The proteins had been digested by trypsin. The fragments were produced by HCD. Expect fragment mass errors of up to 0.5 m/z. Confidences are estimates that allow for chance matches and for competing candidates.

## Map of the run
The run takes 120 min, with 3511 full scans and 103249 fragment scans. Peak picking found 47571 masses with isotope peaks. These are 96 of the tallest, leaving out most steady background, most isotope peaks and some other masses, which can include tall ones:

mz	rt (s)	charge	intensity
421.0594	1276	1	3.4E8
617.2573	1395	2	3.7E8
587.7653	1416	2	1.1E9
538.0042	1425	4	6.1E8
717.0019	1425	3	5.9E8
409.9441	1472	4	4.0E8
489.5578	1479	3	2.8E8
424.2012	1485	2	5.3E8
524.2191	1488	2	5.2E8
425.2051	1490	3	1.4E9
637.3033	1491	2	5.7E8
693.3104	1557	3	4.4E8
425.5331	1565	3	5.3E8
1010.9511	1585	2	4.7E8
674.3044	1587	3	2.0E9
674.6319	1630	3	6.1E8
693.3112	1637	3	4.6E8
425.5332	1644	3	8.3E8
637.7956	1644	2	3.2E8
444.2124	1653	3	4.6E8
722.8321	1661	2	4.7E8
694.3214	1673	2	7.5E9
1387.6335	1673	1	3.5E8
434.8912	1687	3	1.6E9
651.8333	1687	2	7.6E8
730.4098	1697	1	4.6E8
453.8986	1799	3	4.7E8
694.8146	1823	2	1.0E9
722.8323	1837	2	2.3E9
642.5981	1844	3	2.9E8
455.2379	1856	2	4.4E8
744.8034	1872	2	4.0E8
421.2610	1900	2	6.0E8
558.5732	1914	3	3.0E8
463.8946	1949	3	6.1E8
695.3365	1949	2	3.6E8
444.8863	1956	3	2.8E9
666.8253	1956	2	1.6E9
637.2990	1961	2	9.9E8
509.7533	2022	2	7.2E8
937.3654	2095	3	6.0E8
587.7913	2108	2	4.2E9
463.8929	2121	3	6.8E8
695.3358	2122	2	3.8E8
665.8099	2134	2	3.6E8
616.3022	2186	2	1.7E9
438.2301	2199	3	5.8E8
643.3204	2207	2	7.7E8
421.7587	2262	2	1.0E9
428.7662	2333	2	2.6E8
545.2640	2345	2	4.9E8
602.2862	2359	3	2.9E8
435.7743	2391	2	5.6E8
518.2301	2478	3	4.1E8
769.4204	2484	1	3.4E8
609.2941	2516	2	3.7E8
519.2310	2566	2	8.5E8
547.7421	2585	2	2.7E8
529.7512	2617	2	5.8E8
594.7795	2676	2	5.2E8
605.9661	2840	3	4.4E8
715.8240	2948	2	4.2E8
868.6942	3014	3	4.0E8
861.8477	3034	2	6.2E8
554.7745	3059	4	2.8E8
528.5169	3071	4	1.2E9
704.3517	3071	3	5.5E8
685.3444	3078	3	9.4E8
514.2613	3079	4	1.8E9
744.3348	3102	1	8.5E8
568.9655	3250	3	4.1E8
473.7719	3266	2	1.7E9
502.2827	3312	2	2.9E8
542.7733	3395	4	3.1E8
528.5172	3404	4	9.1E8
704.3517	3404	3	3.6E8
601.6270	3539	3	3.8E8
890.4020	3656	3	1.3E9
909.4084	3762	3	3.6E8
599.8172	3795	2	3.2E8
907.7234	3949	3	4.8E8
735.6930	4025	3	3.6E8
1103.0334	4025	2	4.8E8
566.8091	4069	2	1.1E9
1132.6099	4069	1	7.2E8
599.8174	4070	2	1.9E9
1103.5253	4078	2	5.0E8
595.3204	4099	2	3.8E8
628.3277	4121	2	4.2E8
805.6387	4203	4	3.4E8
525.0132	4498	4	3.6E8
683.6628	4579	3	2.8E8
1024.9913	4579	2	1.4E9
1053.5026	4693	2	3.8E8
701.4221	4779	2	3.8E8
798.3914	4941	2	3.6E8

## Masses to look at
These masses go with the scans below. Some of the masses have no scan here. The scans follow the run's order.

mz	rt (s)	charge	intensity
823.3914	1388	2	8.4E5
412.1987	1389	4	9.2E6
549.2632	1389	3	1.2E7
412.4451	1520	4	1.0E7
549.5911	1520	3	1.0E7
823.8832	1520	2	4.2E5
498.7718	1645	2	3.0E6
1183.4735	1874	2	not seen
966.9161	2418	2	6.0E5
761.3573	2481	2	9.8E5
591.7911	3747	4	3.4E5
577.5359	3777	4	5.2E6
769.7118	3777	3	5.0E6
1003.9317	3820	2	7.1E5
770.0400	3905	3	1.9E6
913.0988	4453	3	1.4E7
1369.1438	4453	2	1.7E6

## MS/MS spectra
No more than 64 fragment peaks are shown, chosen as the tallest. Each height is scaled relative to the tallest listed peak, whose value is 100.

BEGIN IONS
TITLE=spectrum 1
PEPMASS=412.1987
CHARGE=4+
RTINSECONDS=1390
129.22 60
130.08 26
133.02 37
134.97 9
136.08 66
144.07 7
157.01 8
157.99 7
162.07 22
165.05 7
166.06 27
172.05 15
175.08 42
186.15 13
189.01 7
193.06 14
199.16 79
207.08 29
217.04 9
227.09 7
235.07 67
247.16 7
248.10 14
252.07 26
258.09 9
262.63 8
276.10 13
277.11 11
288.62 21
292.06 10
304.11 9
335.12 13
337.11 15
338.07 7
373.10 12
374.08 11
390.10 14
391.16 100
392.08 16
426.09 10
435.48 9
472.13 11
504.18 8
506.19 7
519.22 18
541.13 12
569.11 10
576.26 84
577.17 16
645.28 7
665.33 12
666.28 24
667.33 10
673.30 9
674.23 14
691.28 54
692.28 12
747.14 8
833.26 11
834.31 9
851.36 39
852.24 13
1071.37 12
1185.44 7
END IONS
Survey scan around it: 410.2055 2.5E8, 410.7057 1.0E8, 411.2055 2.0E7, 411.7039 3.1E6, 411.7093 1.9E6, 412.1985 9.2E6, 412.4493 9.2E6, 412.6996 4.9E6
Top candidate: LIPHNGYC(cam)DGKSER 0.99
Labelled peaks: 136.08 is immonium Y, 157.01 is y(1)-H2O, 175.08 is y(1), 199.16 is a(2), 227.09 is b(2), 288.62 is y(5)(2+) or b(5)(2+), 304.11 is y(2), 373.10 is y(3)-H2O, 391.16 is y(3), 392.08 is y(3) isotope, 426.09 is y(7)(2+), 519.22 is y(4), 576.26 is y(5), 577.17 is y(5) isotope, 673.30 is y(6)-H2O, 674.23 is y(6)-NH3, 691.28 is y(6), 692.28 is y(6) isotope, 851.36 is y(7), 852.24 is y(7) isotope, 1071.37 is y(9), 1185.44 is y(10)

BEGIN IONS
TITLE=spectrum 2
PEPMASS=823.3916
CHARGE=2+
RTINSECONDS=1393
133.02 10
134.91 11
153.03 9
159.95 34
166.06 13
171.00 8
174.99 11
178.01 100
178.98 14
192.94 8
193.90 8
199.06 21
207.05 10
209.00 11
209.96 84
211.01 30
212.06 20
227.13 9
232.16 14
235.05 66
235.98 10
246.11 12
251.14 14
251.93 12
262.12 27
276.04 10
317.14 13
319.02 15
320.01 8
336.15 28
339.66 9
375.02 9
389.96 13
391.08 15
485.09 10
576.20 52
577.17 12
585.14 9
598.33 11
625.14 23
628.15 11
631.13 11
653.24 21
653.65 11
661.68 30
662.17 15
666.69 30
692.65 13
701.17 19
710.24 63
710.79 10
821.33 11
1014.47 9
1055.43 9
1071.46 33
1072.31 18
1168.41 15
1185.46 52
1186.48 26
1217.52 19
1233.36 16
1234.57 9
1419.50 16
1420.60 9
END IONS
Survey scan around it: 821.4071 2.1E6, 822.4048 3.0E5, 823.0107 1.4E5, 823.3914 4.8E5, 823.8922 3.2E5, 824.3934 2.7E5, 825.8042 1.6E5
Same neutral mass as scan 1, at another charge and at about the same time. The peaks in common include that scan's b(2), y(1), y(3), y(5), y(9) and y(10).
Top candidate: LIPHNGYC(cam)DGKSER 0.99
Labelled peaks: 174.99 is y(1), 199.06 is a(2), 209.00 is b(2)-H2O, 227.13 is b(2), 391.08 is y(3), 576.20 is y(5), 577.17 is y(5) isotope, 661.68 is y(11)(2+), 710.24 is y(12)(2+), 1014.47 is y(8), 1071.46 is y(9), 1072.31 is y(9) isotope, 1168.41 is y(10)-NH3, 1185.46 is y(10), 1186.48 is y(10) isotope, 1419.50 is y(12), 1420.60 is y(12) isotope

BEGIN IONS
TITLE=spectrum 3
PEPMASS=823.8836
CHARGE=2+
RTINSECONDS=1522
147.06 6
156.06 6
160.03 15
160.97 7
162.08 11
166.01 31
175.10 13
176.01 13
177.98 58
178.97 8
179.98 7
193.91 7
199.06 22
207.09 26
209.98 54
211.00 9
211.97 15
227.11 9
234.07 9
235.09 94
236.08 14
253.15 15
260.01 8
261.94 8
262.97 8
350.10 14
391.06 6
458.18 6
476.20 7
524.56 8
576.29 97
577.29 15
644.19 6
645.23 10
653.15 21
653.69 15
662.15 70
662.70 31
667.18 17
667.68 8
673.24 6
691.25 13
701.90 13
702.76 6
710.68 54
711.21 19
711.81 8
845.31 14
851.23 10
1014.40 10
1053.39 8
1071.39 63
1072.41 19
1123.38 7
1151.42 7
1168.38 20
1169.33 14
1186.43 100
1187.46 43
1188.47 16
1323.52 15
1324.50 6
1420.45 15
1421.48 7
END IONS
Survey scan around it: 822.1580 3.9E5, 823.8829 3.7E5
Against scan 2, the neutral mass is about 0.98 Da heavier. Recurring here: that scan's b(2), y(1), y(3), y(8), y(9), y(11)(2+) and y(12)(2+).
Top candidate: LIPHN(deam)GYC(cam)DGKSER 0.95
Labelled peaks: 175.10 is y(1), 199.06 is a(2), 227.11 is b(2), 391.06 is y(3), 576.29 is y(5) or b(5), 662.15 is y(11)(2+), 673.24 is y(6)-H2O, 691.25 is y(6), 701.90 is y(12)-H2O(2+), 710.68 is y(12)(2+), 851.23 is y(7), 1014.40 is y(8), 1053.39 is b(9)-H2O or y(9)-H2O, 1071.39 is y(9), 1072.41 is y(9) isotope, 1168.38 is y(10)-H2O, 1169.33 is y(10)-H2O isotope, 1186.43 is y(10), 1187.46 is y(10) isotope, 1323.52 is y(11), 1324.50 is y(11) isotope, 1420.45 is y(12), 1421.48 is y(12) isotope

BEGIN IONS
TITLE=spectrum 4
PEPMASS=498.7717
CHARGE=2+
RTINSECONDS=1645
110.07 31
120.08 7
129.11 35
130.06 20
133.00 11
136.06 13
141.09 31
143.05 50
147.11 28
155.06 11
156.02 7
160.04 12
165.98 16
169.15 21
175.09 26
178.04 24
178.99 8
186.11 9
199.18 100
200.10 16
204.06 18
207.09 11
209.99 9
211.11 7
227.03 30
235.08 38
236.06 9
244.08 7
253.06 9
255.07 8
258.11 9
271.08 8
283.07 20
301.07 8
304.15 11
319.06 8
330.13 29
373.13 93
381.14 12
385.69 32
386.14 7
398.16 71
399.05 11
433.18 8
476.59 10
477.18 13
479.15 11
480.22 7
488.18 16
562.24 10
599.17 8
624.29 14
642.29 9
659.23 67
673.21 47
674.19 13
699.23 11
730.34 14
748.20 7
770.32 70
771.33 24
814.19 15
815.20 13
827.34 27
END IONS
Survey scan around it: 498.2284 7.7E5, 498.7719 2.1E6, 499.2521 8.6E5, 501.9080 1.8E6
Top candidate: LLPGQDPEK 0.99
Labelled peaks: 129.11 is y(1)-H2O, 147.11 is y(1), 199.18 is a(2), 227.03 is b(2), 258.11 is y(2)-H2O, 373.13 is y(3), 381.14 is b(4), 385.69 is y(7)(2+), 433.18 is y(8)-H2O(2+), 488.18 is y(4), 599.17 is y(5)-NH3, 624.29 is b(6), 673.21 is y(6), 674.19 is y(6) isotope, 770.32 is y(7), 771.33 is y(7) isotope

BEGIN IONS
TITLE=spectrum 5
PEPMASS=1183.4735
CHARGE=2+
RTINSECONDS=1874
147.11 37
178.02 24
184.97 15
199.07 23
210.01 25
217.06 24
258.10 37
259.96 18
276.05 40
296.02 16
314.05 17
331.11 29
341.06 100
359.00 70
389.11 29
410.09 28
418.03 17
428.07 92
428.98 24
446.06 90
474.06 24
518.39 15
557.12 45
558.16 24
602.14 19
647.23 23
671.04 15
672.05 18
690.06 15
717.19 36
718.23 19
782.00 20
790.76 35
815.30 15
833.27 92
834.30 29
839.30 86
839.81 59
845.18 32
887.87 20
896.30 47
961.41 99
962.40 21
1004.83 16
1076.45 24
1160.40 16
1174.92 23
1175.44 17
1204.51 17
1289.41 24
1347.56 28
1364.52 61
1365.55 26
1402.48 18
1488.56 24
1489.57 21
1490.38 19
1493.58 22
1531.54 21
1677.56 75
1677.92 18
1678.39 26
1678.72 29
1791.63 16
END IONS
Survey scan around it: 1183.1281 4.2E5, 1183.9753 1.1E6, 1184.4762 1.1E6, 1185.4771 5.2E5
Top candidate: C(pyrocam)SQSENPSEC(cam)QDKGEEELEK 0.70; or something unlisted 0.30
Labelled peaks: 147.11 is y(1), 258.10 is y(2)-H2O, 276.05 is y(2), 331.11 is a(3), 341.06 is b(3)-H2O, 359.00 is b(3), 389.11 is y(3), 418.03 is a(4), 428.07 is b(4)-H2O, 446.06 is b(4), 518.39 is y(4), 557.12 is b(5)-H2O, 647.23 is y(5), 671.04 is b(6)-H2O, 672.05 is b(6)-NH3, 790.76 is y(13)(2+), 815.30 is y(7)-H2O, 833.27 is y(7), 834.30 is y(7) isotope, 839.30 is y(14)(2+), 845.18 is a(8), 896.30 is y(15)(2+), 961.41 is y(8), 962.40 is y(8) isotope, 1004.83 is y(17)(2+), 1076.45 is y(9), 1204.51 is y(10), 1347.56 is y(11)-NH3, 1364.52 is y(11), 1365.55 is y(11) isotope, 1493.58 is y(12), 1677.56 is y(14), 1791.63 is y(15)

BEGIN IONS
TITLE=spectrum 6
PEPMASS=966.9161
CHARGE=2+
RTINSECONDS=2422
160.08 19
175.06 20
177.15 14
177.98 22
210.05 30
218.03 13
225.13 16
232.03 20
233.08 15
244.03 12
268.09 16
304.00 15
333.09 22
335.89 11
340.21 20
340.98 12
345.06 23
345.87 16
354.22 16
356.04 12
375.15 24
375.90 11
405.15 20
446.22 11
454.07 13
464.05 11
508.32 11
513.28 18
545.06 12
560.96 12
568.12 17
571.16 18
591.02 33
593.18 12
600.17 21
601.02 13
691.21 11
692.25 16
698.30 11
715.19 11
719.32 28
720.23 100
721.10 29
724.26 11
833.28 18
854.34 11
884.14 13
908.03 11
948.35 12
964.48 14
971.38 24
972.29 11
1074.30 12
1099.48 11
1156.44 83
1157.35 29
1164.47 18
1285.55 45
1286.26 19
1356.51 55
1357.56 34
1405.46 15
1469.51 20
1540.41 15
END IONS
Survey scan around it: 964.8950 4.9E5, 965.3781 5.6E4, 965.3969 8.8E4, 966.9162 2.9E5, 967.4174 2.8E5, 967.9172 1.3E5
Top candidate: MTC(cam)ALAEGQSC(cam)GVYTER 0.99
Labelled peaks: 175.06 is y(1), 233.08 is b(2), 304.00 is y(2), 375.15 is b(3)-H2O, 405.15 is y(3), 464.05 is b(4), 568.12 is y(4), 724.26 is y(6), 971.38 is y(8), 972.29 is y(8) isotope, 1099.48 is y(9), 1156.44 is y(10), 1157.35 is y(10) isotope, 1285.55 is y(11), 1356.51 is y(12), 1357.56 is y(12) isotope, 1469.51 is y(13)

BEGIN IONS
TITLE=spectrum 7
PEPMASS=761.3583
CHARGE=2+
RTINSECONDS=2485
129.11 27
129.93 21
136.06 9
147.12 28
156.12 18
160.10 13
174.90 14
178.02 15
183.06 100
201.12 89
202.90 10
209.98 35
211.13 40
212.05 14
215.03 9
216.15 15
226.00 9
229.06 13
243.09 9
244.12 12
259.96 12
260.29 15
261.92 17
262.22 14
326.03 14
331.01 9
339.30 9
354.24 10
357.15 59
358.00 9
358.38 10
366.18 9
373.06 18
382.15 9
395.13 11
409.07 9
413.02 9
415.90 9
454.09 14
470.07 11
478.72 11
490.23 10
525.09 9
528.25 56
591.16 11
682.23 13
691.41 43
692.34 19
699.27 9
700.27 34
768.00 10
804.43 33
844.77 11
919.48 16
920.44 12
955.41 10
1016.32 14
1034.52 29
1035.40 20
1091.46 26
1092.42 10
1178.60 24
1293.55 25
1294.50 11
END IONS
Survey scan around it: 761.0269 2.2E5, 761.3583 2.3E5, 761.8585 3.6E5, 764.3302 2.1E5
Top candidate: EVDSGN(deam)DIYGNPIK 0.98
Labelled peaks: 129.11 is y(1)-H2O, 136.06 is immonium Y, 147.12 is y(1), 201.12 is a(2), 211.13 is b(2)-H2O, 229.06 is b(2), 260.29 is y(2), 339.30 is y(3)-H2O, 357.15 is y(3), 358.00 is y(3) isotope, 528.25 is y(5), 691.41 is y(6), 692.34 is y(6) isotope, 700.27 is b(7)-H2O, 804.43 is y(7), 919.48 is y(8), 920.44 is y(8) isotope, 1034.52 is y(9), 1035.40 is y(9) isotope, 1091.46 is y(10), 1092.42 is y(10) isotope, 1178.60 is y(11), 1293.55 is y(12), 1294.50 is y(12) isotope

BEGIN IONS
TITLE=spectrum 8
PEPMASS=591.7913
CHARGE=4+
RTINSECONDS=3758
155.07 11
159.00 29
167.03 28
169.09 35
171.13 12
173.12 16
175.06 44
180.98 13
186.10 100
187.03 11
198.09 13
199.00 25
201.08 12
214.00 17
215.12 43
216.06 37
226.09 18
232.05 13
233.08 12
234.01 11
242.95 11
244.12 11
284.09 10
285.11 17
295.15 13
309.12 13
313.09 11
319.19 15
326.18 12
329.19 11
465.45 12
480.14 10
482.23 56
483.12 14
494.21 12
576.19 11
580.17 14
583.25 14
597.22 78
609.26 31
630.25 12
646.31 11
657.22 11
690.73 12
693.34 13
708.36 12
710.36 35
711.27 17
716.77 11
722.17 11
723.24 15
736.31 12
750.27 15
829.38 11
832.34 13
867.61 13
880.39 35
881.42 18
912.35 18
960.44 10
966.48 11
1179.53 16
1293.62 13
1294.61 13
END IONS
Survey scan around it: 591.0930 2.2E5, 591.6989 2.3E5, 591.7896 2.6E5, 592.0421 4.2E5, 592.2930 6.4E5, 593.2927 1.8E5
Top candidate: NVAC(cam)WFVH(cam)NNGQGLIDGIHR 0.70; or something unlisted 0.30
Labelled peaks: 159.00 is immonium W, 175.06 is y(1), 186.10 is a(2), 214.00 is b(2), 285.11 is b(3), 482.23 is y(4), 483.12 is y(4) isotope, 597.22 is y(5), 693.34 is y(6)-NH3, 710.36 is y(6), 711.27 is y(6) isotope, 750.27 is a(6), 867.61 is y(15)(2+), 880.39 is y(8), 881.42 is y(8) isotope, 960.44 is y(16)(2+), 1179.53 is y(11), 1293.62 is y(12), 1294.61 is y(12) isotope

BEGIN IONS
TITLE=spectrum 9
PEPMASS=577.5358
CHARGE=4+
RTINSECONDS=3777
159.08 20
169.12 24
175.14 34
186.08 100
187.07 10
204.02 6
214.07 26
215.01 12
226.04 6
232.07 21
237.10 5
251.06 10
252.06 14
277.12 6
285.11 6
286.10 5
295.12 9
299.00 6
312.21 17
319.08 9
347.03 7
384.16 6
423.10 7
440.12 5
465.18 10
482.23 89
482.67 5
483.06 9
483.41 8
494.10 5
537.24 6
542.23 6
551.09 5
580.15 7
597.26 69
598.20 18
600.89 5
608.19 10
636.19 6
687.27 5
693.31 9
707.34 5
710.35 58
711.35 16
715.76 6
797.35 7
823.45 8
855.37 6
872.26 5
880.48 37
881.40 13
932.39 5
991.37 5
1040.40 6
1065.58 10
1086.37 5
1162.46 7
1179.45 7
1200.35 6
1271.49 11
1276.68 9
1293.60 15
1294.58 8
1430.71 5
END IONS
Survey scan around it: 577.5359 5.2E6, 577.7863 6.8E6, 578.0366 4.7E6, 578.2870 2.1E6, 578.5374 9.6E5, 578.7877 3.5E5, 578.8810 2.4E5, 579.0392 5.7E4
Top candidate: NVAC(cam)WFVHNNGQGLIDGIHR 0.99
Labelled peaks: 159.08 is immonium W, 175.14 is y(1), 186.08 is a(2), 214.07 is b(2), 285.11 is b(3), 295.12 is y(2)-NH3, 312.21 is y(2), 465.18 is y(4)-NH3, 482.23 is y(4), 580.15 is y(5)-NH3, 597.26 is y(5), 598.20 is y(5) isotope, 693.31 is y(6)-NH3, 710.35 is y(6), 711.35 is y(6) isotope, 715.76 is y(13)(2+), 823.45 is y(7), 880.48 is y(8), 881.40 is y(8) isotope, 1065.58 is y(10), 1179.45 is y(11), 1271.49 is a(11), 1276.68 is y(12)-NH3, 1293.60 is y(12), 1294.58 is y(12) isotope, 1430.71 is y(13)

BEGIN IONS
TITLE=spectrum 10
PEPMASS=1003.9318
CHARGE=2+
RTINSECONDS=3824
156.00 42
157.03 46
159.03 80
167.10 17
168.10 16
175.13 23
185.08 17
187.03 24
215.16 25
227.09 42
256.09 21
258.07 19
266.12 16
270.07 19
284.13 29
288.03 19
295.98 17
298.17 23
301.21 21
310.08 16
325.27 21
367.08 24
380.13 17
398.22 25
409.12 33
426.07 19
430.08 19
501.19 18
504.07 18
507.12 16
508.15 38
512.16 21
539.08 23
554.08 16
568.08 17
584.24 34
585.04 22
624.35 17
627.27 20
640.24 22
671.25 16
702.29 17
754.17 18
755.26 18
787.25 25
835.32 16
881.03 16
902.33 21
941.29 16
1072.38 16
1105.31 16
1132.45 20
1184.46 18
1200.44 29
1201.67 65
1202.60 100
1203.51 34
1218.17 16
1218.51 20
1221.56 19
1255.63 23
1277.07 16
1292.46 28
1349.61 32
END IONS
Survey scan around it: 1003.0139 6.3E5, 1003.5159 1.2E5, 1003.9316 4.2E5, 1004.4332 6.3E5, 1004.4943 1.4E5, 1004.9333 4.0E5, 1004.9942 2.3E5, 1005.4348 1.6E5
Top candidate: AGEWGTIC(cam)DDDFTLQAAH 0.99
Labelled peaks: 156.00 is y(1), 159.03 is immonium W, 227.09 is y(2), 258.07 is b(3), 298.17 is y(3), 409.12 is y(4)-NH3, 426.07 is b(4)-H2O or y(4), 501.19 is b(5), 539.08 is y(5), 584.24 is b(6)-H2O, 640.24 is y(6), 787.25 is y(7), 902.33 is y(8), 1105.31 is b(10), 1132.45 is y(10), 1292.46 is y(11)

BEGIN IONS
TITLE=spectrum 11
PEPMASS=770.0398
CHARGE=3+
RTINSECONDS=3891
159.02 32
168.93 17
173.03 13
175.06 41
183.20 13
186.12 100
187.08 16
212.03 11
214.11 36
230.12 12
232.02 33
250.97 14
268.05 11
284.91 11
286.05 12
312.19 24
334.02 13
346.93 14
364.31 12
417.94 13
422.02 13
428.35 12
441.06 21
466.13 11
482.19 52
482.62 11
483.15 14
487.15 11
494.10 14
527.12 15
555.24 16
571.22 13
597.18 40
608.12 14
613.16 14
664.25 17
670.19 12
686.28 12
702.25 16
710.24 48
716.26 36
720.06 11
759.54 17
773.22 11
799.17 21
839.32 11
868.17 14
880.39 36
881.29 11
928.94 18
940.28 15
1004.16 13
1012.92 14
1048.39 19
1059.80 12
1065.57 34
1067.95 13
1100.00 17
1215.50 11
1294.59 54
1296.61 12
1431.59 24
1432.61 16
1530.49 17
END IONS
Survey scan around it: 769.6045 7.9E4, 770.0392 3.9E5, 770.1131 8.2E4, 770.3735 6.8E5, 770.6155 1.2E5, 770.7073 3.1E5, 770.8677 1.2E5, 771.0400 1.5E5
Relative to scan 9, the neutral mass is about 0.98 Da heavier. The peaks in common include scan 9's b(2), y(1), y(2), y(4), y(5), y(6), y(8) and y(10).
Top candidate: NVAC(cam)WFVHNN(deam)GQGLIDGIHR 0.75; or NVAC(cam)WFVHN(deam)NGQGLIDGIHR 0.20
Too few site-determining ions to place the modification firmly.
Labelled peaks, assuming the first: 159.02 is immonium W, 175.06 is y(1), 186.12 is a(2), 214.11 is b(2), 268.05 is b(3)-NH3, 312.19 is y(2), 482.19 is y(4), 597.18 is y(5), 613.16 is b(5)-H2O or b(10)-H2O(2+), 710.24 is y(6), 716.26 is y(13)(2+), 839.32 is y(15)(2+), 880.39 is y(8), 881.29 is y(8) isotope, 1012.92 is y(17)(2+), 1048.39 is y(18)(2+) or y(10)-NH3, 1065.57 is y(10), 1067.95 is b(19)(2+), 1294.59 is y(12), 1431.59 is y(13), 1432.61 is y(13) isotope

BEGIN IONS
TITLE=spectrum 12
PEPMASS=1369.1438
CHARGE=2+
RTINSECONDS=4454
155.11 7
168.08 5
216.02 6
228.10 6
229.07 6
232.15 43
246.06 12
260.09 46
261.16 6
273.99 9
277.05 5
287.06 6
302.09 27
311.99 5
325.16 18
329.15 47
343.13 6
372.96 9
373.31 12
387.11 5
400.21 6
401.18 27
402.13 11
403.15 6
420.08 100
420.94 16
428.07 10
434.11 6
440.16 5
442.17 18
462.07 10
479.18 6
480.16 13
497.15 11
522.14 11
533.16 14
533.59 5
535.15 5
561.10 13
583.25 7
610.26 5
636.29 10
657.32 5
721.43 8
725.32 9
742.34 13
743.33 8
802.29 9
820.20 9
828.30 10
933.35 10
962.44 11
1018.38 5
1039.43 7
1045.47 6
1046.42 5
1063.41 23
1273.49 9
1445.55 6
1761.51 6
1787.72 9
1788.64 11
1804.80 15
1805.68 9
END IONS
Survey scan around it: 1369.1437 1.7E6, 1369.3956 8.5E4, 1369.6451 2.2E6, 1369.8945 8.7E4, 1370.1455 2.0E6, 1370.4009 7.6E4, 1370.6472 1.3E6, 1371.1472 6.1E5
Top candidate: C(cam)VC(cam)LPGFVPSDKPNYC(cam)TPLNTALN 0.90
Labelled peaks: 228.10 is y(2)-H2O, 229.07 is y(2)-NH3, 232.15 is a(2), 246.06 is y(2), 260.09 is b(2), 400.21 is y(4)-H2O, 401.18 is y(4)-NH3, 420.08 is b(3), 420.94 is b(3) isotope, 533.16 is b(4), 725.32 is y(7)-NH3, 742.34 is y(7), 933.35 is b(8), 1045.47 is y(19)-H2O(2+), 1787.72 is y(16)-NH3, 1788.64 is y(16)-NH3 isotope, 1804.80 is y(16), 1805.68 is y(16) isotope

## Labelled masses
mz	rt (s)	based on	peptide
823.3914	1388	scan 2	LIPHNGYC(cam)DGKSER
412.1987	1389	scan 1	LIPHNGYC(cam)DGKSER
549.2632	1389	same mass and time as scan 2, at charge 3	LIPHNGYC(cam)DGKSER
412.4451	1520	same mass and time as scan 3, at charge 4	LIPHN(deam)GYC(cam)DGKSER
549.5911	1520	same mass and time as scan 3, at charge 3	LIPHN(deam)GYC(cam)DGKSER
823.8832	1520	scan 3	LIPHN(deam)GYC(cam)DGKSER
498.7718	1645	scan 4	LLPGQDPEK
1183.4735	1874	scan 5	C(pyrocam)SQSENPSEC(cam)QDKGEEELEK (uncertain)
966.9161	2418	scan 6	MTC(cam)ALAEGQSC(cam)GVYTER
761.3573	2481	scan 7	EVDSGN(deam)DIYGNPIK
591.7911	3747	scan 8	NVAC(cam)WFVH(cam)NNGQGLIDGIHR (uncertain)
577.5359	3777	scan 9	NVAC(cam)WFVHNNGQGLIDGIHR
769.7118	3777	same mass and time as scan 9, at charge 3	NVAC(cam)WFVHNNGQGLIDGIHR
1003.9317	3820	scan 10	AGEWGTIC(cam)DDDFTLQAAH
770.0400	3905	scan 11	NVAC(cam)WFVHNN(deam)GQGLIDGIHR (site uncertain)
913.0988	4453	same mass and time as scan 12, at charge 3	C(cam)VC(cam)LPGFVPSDKPNYC(cam)TPLNTALN
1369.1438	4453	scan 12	C(cam)VC(cam)LPGFVPSDKPNYC(cam)TPLNTALN